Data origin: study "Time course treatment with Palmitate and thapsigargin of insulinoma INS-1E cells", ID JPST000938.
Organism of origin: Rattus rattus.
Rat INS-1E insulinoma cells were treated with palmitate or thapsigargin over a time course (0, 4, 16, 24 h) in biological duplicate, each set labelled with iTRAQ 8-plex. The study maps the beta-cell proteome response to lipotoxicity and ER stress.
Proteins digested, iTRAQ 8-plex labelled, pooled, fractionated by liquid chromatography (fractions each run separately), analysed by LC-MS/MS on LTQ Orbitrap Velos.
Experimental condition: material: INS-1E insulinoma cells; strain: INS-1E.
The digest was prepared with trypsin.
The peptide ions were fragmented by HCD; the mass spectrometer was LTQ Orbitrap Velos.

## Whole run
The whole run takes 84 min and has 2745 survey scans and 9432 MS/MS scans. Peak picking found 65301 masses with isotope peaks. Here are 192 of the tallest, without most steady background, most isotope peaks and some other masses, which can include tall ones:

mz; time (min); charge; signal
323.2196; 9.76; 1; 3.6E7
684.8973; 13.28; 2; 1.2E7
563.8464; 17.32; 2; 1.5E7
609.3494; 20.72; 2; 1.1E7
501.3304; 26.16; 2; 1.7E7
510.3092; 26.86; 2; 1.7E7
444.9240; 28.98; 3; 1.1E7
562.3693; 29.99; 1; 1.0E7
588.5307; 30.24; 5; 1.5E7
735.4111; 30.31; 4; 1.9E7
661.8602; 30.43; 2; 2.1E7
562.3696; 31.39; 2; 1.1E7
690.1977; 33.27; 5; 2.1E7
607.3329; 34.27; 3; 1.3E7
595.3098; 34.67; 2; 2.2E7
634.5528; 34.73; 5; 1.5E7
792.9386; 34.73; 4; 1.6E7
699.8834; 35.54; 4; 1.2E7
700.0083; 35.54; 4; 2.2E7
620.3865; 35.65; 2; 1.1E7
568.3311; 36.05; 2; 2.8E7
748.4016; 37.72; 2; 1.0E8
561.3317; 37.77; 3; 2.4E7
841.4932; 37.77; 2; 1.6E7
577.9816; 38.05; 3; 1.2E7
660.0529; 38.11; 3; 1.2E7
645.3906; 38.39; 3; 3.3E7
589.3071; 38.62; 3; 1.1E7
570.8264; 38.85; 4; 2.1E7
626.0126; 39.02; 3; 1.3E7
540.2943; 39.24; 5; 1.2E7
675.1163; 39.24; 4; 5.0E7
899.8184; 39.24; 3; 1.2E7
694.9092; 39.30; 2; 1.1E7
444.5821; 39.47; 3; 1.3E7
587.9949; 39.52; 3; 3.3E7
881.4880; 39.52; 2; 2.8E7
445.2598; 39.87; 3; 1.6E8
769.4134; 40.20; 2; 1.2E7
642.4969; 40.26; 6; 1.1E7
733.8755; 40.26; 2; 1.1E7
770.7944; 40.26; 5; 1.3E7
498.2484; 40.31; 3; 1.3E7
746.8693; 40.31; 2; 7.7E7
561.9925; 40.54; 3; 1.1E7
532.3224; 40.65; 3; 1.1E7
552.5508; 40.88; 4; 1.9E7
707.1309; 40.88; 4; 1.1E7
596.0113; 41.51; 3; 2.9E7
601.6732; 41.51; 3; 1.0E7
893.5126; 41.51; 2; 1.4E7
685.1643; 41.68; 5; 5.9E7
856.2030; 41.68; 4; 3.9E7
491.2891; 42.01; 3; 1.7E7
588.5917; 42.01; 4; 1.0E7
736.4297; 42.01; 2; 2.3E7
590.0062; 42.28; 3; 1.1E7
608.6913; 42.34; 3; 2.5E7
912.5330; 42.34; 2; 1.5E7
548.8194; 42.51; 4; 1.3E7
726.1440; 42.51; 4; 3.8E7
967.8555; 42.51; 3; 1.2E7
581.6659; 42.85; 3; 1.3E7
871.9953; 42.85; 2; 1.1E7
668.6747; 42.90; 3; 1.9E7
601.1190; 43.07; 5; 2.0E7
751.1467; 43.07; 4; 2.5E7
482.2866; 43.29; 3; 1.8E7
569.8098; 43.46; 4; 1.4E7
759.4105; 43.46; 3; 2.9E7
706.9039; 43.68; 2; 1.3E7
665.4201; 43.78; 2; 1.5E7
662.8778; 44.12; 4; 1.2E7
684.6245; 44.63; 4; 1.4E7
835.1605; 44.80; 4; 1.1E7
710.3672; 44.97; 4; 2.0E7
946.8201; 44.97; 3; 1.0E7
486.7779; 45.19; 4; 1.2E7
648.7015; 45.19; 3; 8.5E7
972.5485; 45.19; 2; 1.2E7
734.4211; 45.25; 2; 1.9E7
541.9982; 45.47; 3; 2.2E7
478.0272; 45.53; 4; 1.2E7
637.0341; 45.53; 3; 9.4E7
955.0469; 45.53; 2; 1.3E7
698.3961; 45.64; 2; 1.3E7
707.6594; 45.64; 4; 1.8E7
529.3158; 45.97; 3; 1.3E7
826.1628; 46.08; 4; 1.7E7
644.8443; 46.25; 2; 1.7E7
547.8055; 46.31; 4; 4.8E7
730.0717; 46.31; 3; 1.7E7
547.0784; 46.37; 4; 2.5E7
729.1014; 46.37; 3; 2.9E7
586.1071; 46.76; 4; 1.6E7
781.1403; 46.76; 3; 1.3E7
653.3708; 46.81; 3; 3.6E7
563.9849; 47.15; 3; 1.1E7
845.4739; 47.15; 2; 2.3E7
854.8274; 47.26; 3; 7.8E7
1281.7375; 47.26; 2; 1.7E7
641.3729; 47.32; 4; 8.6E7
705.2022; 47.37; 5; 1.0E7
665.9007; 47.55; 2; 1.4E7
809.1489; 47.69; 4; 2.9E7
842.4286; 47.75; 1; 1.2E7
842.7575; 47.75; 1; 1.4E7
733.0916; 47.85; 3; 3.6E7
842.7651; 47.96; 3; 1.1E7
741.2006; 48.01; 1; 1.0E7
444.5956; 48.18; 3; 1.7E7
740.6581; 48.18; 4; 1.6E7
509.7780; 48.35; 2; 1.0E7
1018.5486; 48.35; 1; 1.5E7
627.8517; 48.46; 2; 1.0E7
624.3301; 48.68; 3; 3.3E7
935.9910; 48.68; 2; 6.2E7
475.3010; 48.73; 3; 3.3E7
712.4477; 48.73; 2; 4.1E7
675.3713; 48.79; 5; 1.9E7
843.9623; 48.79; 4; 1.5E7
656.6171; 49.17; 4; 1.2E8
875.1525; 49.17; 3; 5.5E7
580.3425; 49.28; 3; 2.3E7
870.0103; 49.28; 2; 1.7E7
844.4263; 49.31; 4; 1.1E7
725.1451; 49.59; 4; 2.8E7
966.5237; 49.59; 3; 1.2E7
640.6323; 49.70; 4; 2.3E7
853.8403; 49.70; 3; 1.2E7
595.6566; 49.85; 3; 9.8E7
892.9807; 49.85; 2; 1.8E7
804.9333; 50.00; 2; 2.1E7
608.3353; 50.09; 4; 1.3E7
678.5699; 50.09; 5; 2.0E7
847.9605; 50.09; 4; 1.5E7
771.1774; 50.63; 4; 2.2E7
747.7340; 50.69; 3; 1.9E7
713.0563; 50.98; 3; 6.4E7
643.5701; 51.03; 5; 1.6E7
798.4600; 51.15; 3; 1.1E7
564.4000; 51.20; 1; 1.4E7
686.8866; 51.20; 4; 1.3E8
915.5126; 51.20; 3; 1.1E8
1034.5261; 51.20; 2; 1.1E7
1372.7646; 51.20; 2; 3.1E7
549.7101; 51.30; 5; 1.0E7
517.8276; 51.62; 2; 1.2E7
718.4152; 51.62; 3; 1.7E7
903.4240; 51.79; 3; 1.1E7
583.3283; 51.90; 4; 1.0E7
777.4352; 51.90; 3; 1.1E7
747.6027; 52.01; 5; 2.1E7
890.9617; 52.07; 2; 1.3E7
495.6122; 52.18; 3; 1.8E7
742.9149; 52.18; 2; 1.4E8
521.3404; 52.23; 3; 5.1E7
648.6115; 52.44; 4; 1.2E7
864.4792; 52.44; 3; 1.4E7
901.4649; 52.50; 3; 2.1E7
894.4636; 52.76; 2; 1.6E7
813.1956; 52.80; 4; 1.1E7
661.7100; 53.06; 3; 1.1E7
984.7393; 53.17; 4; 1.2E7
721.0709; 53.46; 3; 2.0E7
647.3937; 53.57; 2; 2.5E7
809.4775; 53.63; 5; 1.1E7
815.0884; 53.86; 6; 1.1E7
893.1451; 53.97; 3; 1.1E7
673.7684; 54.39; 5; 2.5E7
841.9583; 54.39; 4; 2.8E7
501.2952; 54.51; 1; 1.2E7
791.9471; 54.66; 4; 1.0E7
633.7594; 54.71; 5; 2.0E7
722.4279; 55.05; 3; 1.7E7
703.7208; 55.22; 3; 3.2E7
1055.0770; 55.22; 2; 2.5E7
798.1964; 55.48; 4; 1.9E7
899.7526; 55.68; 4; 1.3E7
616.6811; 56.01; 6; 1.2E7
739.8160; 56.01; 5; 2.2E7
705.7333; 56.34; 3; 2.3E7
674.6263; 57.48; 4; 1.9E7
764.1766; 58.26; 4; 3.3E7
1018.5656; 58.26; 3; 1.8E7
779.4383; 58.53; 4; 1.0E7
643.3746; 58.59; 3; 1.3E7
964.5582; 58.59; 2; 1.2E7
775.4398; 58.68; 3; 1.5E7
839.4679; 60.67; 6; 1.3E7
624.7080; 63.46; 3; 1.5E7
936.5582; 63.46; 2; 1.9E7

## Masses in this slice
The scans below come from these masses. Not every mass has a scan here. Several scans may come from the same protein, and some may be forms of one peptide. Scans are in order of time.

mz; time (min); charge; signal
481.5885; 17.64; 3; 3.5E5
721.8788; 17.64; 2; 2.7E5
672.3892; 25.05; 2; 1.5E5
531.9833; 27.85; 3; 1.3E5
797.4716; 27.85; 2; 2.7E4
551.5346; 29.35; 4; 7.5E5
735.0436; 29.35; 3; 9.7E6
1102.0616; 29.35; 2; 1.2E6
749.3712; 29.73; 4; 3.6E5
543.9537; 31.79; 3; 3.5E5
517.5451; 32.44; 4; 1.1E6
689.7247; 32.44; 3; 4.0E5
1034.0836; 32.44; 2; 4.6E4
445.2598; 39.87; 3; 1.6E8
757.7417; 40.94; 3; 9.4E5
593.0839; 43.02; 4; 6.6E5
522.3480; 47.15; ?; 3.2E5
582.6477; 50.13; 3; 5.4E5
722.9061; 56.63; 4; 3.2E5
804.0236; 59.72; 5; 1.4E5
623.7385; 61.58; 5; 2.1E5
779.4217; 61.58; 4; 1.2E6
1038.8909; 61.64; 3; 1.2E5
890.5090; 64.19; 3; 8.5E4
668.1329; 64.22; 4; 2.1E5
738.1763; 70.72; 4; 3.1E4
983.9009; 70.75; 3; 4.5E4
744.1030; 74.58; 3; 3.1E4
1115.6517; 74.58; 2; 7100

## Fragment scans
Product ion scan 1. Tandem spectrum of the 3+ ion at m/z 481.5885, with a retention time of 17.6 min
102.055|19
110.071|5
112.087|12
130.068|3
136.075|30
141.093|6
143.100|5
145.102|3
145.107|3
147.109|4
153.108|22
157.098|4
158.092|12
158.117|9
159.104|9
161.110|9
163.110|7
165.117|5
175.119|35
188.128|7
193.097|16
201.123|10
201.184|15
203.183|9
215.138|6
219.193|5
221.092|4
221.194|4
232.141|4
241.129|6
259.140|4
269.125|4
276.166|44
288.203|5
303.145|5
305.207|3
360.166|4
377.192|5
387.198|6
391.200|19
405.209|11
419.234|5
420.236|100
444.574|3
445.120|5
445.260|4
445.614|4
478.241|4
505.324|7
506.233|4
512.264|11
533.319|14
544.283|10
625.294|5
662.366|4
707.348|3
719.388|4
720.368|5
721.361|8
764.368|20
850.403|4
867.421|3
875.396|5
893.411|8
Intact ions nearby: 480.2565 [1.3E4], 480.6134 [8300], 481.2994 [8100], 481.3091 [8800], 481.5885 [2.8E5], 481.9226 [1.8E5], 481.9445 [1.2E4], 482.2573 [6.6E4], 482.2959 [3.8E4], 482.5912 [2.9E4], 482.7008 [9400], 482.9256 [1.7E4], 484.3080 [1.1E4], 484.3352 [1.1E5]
Putative peptide: [+304.2054]-DLEGYRETR [0.99]
Explained peaks:
- 175.119: y1
- 276.166: y2
- 405.209: y3
- 391.200: y6^2
- 512.264: y8^2
- 420.236: b1
- 533.319: b2
- 662.366: b3
- 719.388: b4
- 158.092: y1-17
- 259.140: y2-17
- 387.198: y3-18
- 544.283: y4-17
- 707.348: y5-17
- 764.368: y6-17
- 893.411: y7-17
- 505.324: a2
- 193.097: internal GY-28
- 221.092: internal GY
- 377.192: internal GYR
- 506.233: internal EGYR
- 102.055: imm E
- 112.087: imm R-17
- 136.075: imm Y
- 305.207: cleaved tag

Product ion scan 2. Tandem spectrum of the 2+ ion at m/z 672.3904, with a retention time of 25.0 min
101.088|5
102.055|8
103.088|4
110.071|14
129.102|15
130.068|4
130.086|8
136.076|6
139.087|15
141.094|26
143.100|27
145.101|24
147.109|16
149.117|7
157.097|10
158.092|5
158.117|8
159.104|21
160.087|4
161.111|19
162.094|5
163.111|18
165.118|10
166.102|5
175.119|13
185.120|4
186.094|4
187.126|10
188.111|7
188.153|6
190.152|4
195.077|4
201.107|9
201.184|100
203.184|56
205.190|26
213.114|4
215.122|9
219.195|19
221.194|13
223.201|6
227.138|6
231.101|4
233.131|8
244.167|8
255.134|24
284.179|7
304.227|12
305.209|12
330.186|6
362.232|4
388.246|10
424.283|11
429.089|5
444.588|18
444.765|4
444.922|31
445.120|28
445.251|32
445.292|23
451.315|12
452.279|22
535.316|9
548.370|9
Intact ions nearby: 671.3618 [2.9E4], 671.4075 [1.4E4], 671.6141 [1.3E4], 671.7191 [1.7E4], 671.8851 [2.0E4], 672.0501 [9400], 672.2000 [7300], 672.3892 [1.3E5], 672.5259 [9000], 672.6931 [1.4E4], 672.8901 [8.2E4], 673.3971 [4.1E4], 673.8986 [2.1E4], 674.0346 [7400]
Putative peptide: [+304.2054]-GGEFTPK[+304.2054] [0.90]
Explained peaks:
- 451.315: y1
- 548.370: y2
- 362.232: b1
- 102.055: imm E
- 305.209: cleaved tag

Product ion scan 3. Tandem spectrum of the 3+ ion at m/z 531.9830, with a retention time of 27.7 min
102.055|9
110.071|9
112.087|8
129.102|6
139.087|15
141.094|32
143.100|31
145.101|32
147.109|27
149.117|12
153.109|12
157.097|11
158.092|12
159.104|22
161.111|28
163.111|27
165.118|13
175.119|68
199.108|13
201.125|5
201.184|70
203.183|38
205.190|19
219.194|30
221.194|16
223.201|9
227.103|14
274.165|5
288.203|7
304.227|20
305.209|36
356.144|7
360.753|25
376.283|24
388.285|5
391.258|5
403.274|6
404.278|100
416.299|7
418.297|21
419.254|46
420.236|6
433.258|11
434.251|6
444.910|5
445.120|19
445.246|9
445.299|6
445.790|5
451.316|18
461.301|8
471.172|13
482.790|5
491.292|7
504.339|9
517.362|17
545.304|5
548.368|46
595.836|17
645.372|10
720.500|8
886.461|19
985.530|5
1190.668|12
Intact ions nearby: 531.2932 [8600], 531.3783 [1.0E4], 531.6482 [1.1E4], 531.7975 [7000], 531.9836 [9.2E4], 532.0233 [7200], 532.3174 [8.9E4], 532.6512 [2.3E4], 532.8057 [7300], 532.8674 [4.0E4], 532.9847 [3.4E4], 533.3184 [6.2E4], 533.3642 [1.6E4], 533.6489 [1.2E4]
Putative peptide: [+304.2054]-VPEEDLK[+304.2054]R [0.99]
Explained peaks:
- 175.119: y1
- 720.500: y3
- 360.753: y3^2
- 482.790: y5^2
- 1190.668: y7
- 595.836: y7^2
- 404.278: b1
- 158.092: y1-17
- 376.283: a1
- 356.144: internal PEE
- 471.172: internal PEED
- 102.055: imm E
- 112.087: imm R-17
- 305.209: cleaved tag

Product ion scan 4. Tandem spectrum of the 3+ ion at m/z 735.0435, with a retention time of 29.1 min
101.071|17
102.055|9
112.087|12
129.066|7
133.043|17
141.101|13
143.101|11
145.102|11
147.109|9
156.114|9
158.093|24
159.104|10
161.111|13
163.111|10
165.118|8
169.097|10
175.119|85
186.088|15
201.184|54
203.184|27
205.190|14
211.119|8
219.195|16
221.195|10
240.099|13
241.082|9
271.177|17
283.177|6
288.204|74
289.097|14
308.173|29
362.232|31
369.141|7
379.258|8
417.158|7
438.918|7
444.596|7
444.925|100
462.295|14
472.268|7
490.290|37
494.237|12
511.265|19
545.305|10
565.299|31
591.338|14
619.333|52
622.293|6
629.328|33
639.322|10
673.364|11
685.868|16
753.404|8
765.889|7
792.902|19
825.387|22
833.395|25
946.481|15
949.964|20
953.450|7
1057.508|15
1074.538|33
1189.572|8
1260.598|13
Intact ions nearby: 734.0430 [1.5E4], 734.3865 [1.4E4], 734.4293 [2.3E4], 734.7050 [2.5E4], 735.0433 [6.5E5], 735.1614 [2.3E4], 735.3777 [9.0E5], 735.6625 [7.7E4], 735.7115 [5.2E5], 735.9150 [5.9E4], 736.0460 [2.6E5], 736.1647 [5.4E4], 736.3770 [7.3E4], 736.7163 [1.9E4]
Putative peptide: [+304.2054]-GQEPARADQLC[+57.0215]QQELR [0.99]
Explained peaks:
- 175.119: y1
- 288.204: y2
- 545.305: y4
- 673.364: y5
- 833.395: y6
- 946.481: y7
- 1074.538: y8
- 1189.572: y9
- 1260.598: y10
- 792.902: y13^2
- 362.232: b1
- 490.290: b2
- 619.333: b3
- 472.268: b6^2
- 565.299: b8^2
- 629.328: b9^2
- 685.868: b10^2
- 765.889: b11^2
- 158.093: y1-17
- 271.177: y2-17
- 1057.508: y8-17
- 622.293: y10-17^2
- 949.964: b14-17^2
- 462.295: a2
- 591.338: a3
- 141.101: internal PA-28
- 169.097: internal PA
- 289.097: internal C[+57.0215]Q
- 417.158: internal C[+57.0215]QQ
- 511.265: internal PARAD
- 639.322: internal PARADQ
- 101.071: imm Q
- 102.055: imm E
- 112.087: imm R-17
- 133.043: imm C(cam)

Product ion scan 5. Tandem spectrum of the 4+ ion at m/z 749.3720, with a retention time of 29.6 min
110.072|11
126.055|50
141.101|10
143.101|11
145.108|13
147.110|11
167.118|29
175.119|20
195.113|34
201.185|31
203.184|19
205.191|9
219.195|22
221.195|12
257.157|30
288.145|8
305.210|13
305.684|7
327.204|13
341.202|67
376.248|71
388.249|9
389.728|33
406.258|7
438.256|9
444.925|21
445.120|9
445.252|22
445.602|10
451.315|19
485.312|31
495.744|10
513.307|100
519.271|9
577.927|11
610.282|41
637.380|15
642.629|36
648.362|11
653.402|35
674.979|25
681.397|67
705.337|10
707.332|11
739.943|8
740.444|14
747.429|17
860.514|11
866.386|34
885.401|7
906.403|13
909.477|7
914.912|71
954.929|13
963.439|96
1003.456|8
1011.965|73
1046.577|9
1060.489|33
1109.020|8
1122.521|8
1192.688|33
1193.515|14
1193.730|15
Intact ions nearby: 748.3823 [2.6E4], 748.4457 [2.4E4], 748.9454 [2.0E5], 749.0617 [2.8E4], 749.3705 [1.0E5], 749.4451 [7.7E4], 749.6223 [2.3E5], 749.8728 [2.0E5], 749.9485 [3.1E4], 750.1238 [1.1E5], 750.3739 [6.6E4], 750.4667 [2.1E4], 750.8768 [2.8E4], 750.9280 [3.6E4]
Putative peptide: [+304.2054]-AHPAPPPPPPPQEEEEERGEC[+57.0215]LAR [0.99]
Explained peaks:
- 175.119: y1
- 519.271: y4
- 705.337: y6
- 495.744: y8^2
- 866.386: y14^2
- 577.927: y14^3
- 914.912: y15^2
- 610.282: y15^3
- 963.439: y16^2
- 642.629: y16^3
- 1011.965: y17^2
- 674.979: y17^3
- 1060.489: y18^2
- 707.332: y18^3
- 1109.020: y19^2
- 376.248: b1
- 513.307: b2
- 257.157: b2^2
- 305.684: b3^2
- 681.397: b4
- 341.202: b4^2
- 389.728: b5^2
- 438.256: b6^2
- 906.403: y15-17^2
- 954.929: y16-17^2
- 1003.456: y17-17^2
- 485.312: a2
- 653.402: a4
- 167.118: internal PP-28
- 195.113: internal PP
- 110.072: imm H
- 305.210: cleaved tag

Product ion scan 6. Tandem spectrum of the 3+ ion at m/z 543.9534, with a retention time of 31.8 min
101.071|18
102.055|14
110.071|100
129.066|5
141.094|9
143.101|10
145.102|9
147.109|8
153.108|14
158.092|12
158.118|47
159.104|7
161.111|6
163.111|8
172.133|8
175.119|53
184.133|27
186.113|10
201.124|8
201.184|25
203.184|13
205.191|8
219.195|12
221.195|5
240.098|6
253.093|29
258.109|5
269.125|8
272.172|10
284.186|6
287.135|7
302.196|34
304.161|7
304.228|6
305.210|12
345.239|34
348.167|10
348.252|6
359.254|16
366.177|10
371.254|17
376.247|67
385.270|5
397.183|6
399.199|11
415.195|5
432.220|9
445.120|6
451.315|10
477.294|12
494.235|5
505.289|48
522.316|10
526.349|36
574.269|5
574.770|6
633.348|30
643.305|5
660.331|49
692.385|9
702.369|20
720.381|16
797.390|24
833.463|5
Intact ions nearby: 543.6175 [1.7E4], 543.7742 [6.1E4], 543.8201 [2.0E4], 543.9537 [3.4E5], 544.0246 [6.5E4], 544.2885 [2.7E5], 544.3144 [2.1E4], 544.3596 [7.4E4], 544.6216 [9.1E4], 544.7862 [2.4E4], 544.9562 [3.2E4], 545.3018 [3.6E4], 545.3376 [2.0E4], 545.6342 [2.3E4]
Putative peptide: [+304.2054]-AEQSLHDLQER [0.99]
Explained peaks:
- 175.119: y1
- 304.161: y2
- 432.220: y3
- 660.331: y5
- 797.390: y6
- 399.199: y6^2
- 376.247: b1
- 505.289: b2
- 633.348: b3
- 720.381: b4
- 833.463: b5
- 158.092: y1-17
- 287.135: y2-17
- 415.195: y3-17
- 643.305: y5-17
- 702.369: b4-18
- 348.252: a1
- 477.294: a2
- 692.385: a4
- 201.124: internal SL
- 240.098: internal EQ-18
- 253.093: internal HD
- 258.109: internal EQ
- 366.177: internal LHD
- 494.235: internal HDLQ
- 101.071: imm Q
- 102.055: imm E
- 110.071: imm H
- 305.210: cleaved tag

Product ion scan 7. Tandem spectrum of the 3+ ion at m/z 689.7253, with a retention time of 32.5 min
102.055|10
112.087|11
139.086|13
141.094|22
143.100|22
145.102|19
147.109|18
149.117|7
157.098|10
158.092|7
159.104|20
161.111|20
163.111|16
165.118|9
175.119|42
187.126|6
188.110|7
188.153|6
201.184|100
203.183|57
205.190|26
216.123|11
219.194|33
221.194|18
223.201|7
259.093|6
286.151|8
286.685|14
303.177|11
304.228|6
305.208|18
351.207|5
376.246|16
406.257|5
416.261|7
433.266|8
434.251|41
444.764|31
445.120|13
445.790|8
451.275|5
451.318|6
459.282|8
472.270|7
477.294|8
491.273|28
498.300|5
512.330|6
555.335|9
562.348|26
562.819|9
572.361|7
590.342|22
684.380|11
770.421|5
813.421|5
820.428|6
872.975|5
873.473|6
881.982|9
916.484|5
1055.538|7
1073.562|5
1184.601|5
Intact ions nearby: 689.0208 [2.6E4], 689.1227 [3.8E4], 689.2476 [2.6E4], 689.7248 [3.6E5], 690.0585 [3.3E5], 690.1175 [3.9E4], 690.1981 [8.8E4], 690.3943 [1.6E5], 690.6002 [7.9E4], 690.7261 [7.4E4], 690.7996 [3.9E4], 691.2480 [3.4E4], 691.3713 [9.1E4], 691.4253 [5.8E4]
Putative peptide: [+304.2054]-EK[+304.2054]EELEEIRQR [0.99]
Explained peaks:
- 175.119: y1
- 303.177: y2
- 459.282: y3
- 572.361: y4
- 286.685: y4^2
- 351.207: y5^2
- 472.270: y7^2
- 434.251: b1
- 498.300: b3^2
- 562.819: b4^2
- 158.092: y1-17
- 286.151: y2-17
- 555.335: y4-17
- 684.380: y5-17
- 813.421: y6-17
- 1055.538: y8-17
- 1184.601: y9-17
- 406.257: a1
- 102.055: imm E
- 112.087: imm R-17
- 305.208: cleaved tag

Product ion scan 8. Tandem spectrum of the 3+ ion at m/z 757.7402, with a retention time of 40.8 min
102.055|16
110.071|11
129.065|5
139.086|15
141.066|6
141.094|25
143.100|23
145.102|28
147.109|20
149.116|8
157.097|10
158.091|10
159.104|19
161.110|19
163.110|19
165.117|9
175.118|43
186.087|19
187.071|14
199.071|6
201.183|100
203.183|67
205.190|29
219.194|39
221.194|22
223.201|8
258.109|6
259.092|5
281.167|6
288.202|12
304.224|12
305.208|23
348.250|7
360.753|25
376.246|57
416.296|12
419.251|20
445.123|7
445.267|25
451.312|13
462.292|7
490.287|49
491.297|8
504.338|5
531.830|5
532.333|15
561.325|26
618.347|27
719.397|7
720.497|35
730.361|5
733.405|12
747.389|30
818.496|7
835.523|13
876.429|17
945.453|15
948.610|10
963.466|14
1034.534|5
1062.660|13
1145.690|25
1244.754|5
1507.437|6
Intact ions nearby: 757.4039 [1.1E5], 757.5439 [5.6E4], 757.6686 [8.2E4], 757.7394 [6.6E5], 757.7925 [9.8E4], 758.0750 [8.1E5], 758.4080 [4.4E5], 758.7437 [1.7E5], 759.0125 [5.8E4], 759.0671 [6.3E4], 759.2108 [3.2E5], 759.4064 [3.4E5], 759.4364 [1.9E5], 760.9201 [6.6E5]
Putative peptide: [+304.2054]-ANAGEESVM[+15.9949]NLDK[+304.2054]LR [0.99]
Explained peaks:
- 175.118: y1
- 288.202: y2
- 720.497: y3
- 360.753: y3^2
- 835.523: y4
- 948.610: y5
- 1062.660: y6
- 531.830: y6^2
- 376.246: b1
- 490.287: b2
- 561.325: b3
- 618.347: b4
- 747.389: b5
- 876.429: b6
- 963.466: b7
- 158.091: y1-17
- 818.496: y4-17
- 1145.690: y7-64
- 1244.754: y8-64
- 730.361: b5-17
- 945.453: b7-18
- 348.250: a1
- 462.292: a2
- 719.397: a5
- 258.109: internal AGE
- 102.055: imm E
- 305.208: cleaved tag
- 491.297: b2 iso1

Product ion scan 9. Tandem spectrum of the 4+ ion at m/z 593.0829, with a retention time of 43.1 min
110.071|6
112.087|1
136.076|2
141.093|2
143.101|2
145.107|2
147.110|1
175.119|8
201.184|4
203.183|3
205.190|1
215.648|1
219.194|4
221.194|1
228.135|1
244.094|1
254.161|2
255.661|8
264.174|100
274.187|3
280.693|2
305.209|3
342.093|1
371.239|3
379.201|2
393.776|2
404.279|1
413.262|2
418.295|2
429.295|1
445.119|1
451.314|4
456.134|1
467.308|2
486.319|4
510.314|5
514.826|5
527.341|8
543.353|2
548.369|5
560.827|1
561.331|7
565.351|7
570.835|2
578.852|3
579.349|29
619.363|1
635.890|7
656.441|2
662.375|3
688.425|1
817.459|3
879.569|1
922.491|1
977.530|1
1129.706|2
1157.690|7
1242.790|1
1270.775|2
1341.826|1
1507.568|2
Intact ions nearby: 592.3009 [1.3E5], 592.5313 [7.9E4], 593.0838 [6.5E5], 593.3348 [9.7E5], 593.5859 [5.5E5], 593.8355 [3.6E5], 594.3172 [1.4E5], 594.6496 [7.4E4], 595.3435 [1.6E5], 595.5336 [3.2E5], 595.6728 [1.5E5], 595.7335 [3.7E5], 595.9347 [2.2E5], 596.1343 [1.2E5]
Putative peptide: [+304.2054]-VRILANGEIVQDDDPRVR [0.99]
Explained peaks:
- 175.119: y1
- 274.187: y2
- 215.648: y3^2
- 527.341: y4
- 264.174: y4^2
- 379.201: y6^2
- 404.279: b1
- 280.693: b2^2
- 393.776: b4^2
- 429.295: b5^2
- 486.319: b6^2
- 514.826: b7^2
- 1157.690: b8
- 579.349: b8^2
- 1270.775: b9
- 635.890: b9^2
- 413.262: y3-17
- 510.314: y4-17
- 255.661: y4-17^2
- 543.353: b2-17
- 656.441: b3-17
- 570.835: b8-17^2
- 1129.706: a8
- 1242.790: a9
- 228.135: internal VQ
- 244.094: internal QD
- 254.161: internal PR
- 112.087: imm R-17
- 305.209: cleaved tag

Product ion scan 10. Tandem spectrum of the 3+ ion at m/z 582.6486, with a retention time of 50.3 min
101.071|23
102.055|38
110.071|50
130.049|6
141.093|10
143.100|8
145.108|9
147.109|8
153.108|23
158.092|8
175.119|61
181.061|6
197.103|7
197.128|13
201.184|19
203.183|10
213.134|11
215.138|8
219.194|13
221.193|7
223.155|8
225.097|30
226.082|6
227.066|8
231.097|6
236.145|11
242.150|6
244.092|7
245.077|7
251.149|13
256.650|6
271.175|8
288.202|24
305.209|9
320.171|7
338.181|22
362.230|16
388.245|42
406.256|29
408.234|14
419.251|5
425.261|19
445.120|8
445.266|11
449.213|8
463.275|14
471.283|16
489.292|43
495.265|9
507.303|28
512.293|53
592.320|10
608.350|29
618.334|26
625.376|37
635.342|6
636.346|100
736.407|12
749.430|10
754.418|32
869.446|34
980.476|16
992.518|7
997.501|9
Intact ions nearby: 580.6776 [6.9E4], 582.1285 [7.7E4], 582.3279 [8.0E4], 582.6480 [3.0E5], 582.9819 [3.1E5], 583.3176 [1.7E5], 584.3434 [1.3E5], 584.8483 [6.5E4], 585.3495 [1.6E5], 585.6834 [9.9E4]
Putative peptide: [+304.2054]-TTELQDELSHLR [0.99]
Explained peaks:
- 175.119: y1
- 288.202: y2
- 425.261: y3
- 213.134: y3^2
- 512.293: y4
- 256.650: y4^2
- 625.376: y5
- 754.418: y6
- 869.446: y7
- 997.501: y8
- 406.256: b1
- 507.303: b2
- 636.346: b3
- 749.430: b4
- 992.518: b6
- 158.092: y1-17
- 271.175: y2-17
- 408.234: y3-17
- 495.265: y4-17
- 736.407: y6-18
- 980.476: y8-17
- 489.292: b2-18
- 618.334: b3-18
- 608.350: a3
- 197.103: internal SH-28
- 223.155: internal HL-28
- 225.097: internal SH
- 227.066: internal DE-18
- 231.097: internal TE
- 242.150: internal LQ
- 244.092: internal QD
- 245.077: internal DE
- 251.149: internal HL
- 320.171: internal LSH-18
- 338.181: internal LSH
- 101.071: imm Q
- 102.055: imm E
- 110.071: imm H
- 305.209: cleaved tag

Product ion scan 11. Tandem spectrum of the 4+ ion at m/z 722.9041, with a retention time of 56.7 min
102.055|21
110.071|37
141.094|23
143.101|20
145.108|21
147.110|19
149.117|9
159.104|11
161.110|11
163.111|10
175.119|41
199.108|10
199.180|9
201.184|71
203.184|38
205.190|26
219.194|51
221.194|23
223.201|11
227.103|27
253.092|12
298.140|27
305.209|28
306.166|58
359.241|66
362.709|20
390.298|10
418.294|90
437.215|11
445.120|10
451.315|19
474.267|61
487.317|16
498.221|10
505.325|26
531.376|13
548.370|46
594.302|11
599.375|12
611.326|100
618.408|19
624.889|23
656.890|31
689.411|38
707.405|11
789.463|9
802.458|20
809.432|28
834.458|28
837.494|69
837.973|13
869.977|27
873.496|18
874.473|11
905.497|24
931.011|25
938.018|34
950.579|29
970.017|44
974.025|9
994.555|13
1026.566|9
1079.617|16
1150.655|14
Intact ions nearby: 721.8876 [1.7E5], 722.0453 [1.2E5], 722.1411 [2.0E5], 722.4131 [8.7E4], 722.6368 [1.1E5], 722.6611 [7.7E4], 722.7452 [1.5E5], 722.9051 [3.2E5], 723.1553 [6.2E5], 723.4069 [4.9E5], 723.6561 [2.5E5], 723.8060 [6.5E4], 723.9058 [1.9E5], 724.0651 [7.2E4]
Putative peptide: [+304.2054]-LSIM[+15.9949]K[+304.2054]DEPEAAELILHDALR [0.99]
Explained peaks:
- 175.119: y1
- 359.241: y3
- 474.267: y4
- 611.326: y5
- 306.166: y5^2
- 362.709: y6^2
- 837.494: y7
- 950.579: y8
- 1079.617: y9
- 1150.655: y10
- 418.294: b1
- 505.325: b2
- 618.408: b3
- 599.375: b5^2
- 656.890: b6^2
- 834.458: b9^2
- 869.977: b10^2
- 905.497: b11^2
- 970.017: b12^2
- 1026.566: b13^2
- 594.302: y5-17
- 487.317: b2-18
- 390.298: a1
- 199.108: internal EP-28
- 227.103: internal EP
- 253.092: internal HD
- 298.140: internal PEA
- 437.215: internal LHDA
- 498.221: internal PEAAE
- 102.055: imm E
- 110.071: imm H
- 305.209: cleaved tag

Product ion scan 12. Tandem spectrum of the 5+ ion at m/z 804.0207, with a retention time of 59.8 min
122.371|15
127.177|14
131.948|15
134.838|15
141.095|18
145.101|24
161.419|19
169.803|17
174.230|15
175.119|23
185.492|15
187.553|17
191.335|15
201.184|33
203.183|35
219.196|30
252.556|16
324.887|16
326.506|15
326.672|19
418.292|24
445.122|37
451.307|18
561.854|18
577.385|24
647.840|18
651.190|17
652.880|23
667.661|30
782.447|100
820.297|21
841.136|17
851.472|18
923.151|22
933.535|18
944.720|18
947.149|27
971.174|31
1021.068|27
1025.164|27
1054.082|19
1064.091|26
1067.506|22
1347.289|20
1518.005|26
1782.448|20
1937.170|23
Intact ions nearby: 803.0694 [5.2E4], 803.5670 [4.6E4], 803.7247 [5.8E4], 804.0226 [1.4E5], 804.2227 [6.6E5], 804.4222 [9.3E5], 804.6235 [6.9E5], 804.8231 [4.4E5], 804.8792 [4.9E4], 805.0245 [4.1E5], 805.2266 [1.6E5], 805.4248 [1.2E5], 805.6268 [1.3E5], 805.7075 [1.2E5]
Putative peptide: no confident match

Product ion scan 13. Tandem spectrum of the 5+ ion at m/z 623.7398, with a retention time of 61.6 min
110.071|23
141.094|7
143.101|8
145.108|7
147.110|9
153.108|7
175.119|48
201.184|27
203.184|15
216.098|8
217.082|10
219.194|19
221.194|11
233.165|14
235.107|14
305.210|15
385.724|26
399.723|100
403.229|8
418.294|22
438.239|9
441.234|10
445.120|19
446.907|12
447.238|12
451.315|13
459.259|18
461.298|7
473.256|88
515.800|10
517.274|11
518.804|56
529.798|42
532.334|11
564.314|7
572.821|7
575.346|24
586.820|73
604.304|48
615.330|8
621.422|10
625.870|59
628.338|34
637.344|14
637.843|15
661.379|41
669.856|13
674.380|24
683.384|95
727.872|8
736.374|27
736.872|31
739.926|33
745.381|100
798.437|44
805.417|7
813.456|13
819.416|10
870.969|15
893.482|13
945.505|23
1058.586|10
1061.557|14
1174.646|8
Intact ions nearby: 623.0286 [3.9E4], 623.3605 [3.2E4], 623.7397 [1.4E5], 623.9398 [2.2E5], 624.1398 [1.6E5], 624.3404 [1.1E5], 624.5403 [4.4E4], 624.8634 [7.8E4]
Putative peptide: [+304.2054]-LNEHFLNTTDFLDTIK[+304.2054]SNLDR [0.99]
Explained peaks:
- 175.119: y1
- 403.229: y3
- 517.274: y4
- 604.304: y5
- 518.804: y6^2
- 575.346: y7^2
- 625.870: y8^2
- 683.384: y9^2
- 739.926: y10^2
- 813.456: y11^2
- 870.969: y12^2
- 418.294: b1
- 532.334: b2
- 661.379: b3
- 798.437: b4
- 399.723: b4^2
- 945.505: b5
- 473.256: b5^2
- 1058.586: b6
- 529.798: b6^2
- 586.820: b7^2
- 637.344: b8^2
- 745.381: b10^2
- 674.380: y9-18^2
- 628.338: b8-18^2
- 736.374: b10-18^2
- 736.872: b10-17^2
- 216.098: internal NT
- 217.082: internal TD
- 110.071: imm H
- 305.210: cleaved tag
- 637.843: b8^2 iso1

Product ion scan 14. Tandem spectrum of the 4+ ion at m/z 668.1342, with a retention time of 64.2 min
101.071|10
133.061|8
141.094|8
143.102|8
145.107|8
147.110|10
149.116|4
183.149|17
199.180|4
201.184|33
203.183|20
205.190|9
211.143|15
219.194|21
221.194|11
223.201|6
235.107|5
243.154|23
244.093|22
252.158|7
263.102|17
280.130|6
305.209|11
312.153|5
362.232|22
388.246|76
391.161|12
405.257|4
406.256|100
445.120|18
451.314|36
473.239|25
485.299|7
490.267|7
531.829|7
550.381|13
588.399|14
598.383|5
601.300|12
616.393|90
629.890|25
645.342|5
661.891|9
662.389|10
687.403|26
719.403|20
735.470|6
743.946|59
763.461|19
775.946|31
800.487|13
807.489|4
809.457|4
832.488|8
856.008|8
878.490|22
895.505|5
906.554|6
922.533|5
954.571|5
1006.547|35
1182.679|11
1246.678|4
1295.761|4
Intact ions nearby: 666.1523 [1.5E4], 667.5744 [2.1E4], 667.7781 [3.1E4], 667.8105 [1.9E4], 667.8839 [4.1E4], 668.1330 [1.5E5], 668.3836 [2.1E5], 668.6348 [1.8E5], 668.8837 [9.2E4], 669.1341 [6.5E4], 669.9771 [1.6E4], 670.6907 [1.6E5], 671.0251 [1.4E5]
Putative peptide: [+304.2054]-TPLFDQIIDM[+15.9949]LRVEQVK[+304.2054] [0.99]
Explained peaks:
- 451.314: y1
- 550.381: y2
- 807.489: y4
- 906.554: y5
- 531.829: y6^2
- 661.891: y8^2
- 719.403: y9^2
- 775.946: y10^2
- 832.488: y11^2
- 406.256: b1
- 616.393: b3
- 763.461: b4
- 878.490: b5
- 1006.547: b6
- 629.890: y8-64^2
- 687.403: y9-64^2
- 743.946: y10-64^2
- 800.487: y11-64^2
- 485.299: b2-18
- 598.383: b3-18
- 588.399: a3
- 735.470: a4
- 391.161: internal FDQ
- 473.239: internal PLFD
- 601.300: internal PLFDQ
- 101.071: imm Q
- 305.209: cleaved tag
- 662.389: y8^2 iso1

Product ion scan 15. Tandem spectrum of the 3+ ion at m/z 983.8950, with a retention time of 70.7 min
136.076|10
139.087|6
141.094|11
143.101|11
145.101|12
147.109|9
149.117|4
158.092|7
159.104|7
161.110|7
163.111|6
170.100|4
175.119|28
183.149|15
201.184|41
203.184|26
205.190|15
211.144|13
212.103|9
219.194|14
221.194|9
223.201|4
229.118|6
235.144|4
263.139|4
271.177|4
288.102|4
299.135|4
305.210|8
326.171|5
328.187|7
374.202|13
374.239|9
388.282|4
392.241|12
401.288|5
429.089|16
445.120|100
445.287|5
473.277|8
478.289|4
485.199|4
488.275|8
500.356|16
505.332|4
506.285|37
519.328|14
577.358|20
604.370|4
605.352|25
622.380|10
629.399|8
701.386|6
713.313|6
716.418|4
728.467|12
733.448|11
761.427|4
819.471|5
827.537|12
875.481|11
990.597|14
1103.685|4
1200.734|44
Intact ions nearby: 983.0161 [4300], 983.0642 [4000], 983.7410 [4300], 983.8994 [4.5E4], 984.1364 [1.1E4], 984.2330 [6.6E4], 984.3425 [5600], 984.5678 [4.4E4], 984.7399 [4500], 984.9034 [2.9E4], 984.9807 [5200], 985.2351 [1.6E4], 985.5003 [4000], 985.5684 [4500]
Putative peptide: [+304.2054]-SNVK[+304.2054]PNSGELDPLYVVEVLLR [0.99]
Explained peaks:
- 175.119: y1
- 401.288: y3
- 500.356: y4
- 629.399: y5
- 728.467: y6
- 827.537: y7
- 990.597: y8
- 1103.685: y9
- 1200.734: y10
- 392.241: b1
- 506.285: b2
- 605.352: b3
- 519.328: b4^2
- 761.427: b9^2
- 875.481: b11^2
- 158.092: y1-17
- 271.177: y2-17
- 488.275: b2-18
- 478.289: a2
- 577.358: a3
- 299.135: internal PNS
- 326.171: internal LDP
- 328.187: internal VVE
- 374.202: internal PLY
- 473.277: internal PLYV
- 485.199: internal PNSGE
- 701.386: internal PLYVVE
- 136.076: imm Y
- 305.210: cleaved tag

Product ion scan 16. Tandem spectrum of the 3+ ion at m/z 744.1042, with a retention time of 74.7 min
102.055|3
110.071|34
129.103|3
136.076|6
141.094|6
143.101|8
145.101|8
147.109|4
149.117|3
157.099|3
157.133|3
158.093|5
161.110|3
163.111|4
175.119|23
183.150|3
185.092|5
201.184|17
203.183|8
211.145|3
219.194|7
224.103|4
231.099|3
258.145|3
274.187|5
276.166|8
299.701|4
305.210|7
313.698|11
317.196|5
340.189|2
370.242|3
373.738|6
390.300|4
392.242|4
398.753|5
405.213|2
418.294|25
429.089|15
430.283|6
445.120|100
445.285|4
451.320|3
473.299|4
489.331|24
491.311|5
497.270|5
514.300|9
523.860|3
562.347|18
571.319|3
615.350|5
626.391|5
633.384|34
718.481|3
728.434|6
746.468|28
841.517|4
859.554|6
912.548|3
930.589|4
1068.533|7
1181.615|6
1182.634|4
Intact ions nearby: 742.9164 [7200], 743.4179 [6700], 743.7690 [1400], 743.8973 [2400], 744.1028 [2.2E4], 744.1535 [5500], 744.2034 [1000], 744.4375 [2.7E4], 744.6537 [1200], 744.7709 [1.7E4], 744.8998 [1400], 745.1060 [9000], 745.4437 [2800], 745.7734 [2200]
Putative peptide: [+304.2054]-SVAALLAGTTEAILTPLER [0.99]
Explained peaks:
- 175.119: y1
- 514.300: y4
- 615.350: y5
- 728.434: y6
- 841.517: y7
- 912.548: y8
- 392.242: b1
- 491.311: b2
- 562.347: b3
- 633.384: b4
- 746.468: b5
- 859.554: b6
- 930.589: b7
- 158.093: y1-17
- 497.270: y4-17
- 473.299: b2-18
- 718.481: a5
- 340.189: internal PLE
- 102.055: imm E
- 305.210: cleaved tag

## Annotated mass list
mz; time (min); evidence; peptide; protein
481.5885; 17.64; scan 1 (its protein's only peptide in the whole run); [+304.2054]-DLEGYRETR; Naa15 (rests on one peptide)
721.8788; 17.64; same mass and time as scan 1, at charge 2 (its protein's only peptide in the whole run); [+304.2054]-DLEGYRETR; Naa15 (rests on one peptide)
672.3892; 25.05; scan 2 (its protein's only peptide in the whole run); [+304.2054]-GGEFTPK[+304.2054]; Carbonic anhydrase-related protein 11 (A0ABK0L246) (rests on one peptide)
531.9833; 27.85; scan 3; [+304.2054]-VPEEDLK[+304.2054]R; Cct7
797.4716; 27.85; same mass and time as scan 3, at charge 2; [+304.2054]-VPEEDLK[+304.2054]R; Cct7
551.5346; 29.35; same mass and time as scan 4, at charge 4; [+304.2054]-GQEPARADQLC[+57.0215]QQELR; Prph
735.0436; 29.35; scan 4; [+304.2054]-GQEPARADQLC[+57.0215]QQELR; Prph
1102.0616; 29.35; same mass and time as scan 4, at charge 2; [+304.2054]-GQEPARADQLC[+57.0215]QQELR; Prph
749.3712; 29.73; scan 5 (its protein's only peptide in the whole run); [+304.2054]-AHPAPPPPPPPQEEEEERGEC[+57.0215]LAR; Apba1 (rests on one peptide)
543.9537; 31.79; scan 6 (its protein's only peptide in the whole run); [+304.2054]-AEQSLHDLQER; Stim1 (rests on one peptide)
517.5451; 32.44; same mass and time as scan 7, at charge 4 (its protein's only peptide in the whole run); [+304.2054]-EK[+304.2054]EELEEIRQR; Rbm25 (rests on one peptide)
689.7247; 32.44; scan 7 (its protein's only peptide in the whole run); [+304.2054]-EK[+304.2054]EELEEIRQR; Rbm25 (rests on one peptide)
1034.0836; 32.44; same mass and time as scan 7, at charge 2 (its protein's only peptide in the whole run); [+304.2054]-EK[+304.2054]EELEEIRQR; Rbm25 (rests on one peptide)
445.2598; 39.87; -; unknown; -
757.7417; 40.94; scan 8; [+304.2054]-ANAGEESVM[+15.9949]NLDK[+304.2054]LR; Sdha
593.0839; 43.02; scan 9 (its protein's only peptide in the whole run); [+304.2054]-VRILANGEIVQDDDPRVR; Fam241b (rests on one peptide)
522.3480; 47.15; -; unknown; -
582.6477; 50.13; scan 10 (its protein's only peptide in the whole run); [+304.2054]-TTELQDELSHLR; Mtfr1l (rests on one peptide)
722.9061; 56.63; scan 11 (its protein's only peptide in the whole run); [+304.2054]-LSIM[+15.9949]K[+304.2054]DEPEAAELILHDALR; Ttc19 (rests on one peptide)
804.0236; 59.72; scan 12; unknown; -
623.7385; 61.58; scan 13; [+304.2054]-LNEHFLNTTDFLDTIK[+304.2054]SNLDR; Idh2
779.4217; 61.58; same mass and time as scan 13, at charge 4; [+304.2054]-LNEHFLNTTDFLDTIK[+304.2054]SNLDR; Idh2
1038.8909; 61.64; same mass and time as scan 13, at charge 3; [+304.2054]-LNEHFLNTTDFLDTIK[+304.2054]SNLDR; Idh2
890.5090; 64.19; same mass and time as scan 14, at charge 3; [+304.2054]-TPLFDQIIDM[+15.9949]LRVEQVK[+304.2054]; Aldh18a1
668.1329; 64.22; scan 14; [+304.2054]-TPLFDQIIDM[+15.9949]LRVEQVK[+304.2054]; Aldh18a1
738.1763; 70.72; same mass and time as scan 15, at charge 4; [+304.2054]-SNVK[+304.2054]PNSGELDPLYVVEVLLR; Mtrex
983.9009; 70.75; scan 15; [+304.2054]-SNVK[+304.2054]PNSGELDPLYVVEVLLR; Mtrex
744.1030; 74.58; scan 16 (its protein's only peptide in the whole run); [+304.2054]-SVAALLAGTTEAILTPLER; Slc25a51 (rests on one peptide)
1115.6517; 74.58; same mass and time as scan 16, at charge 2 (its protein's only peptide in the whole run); [+304.2054]-SVAALLAGTTEAILTPLER; Slc25a51 (rests on one peptide)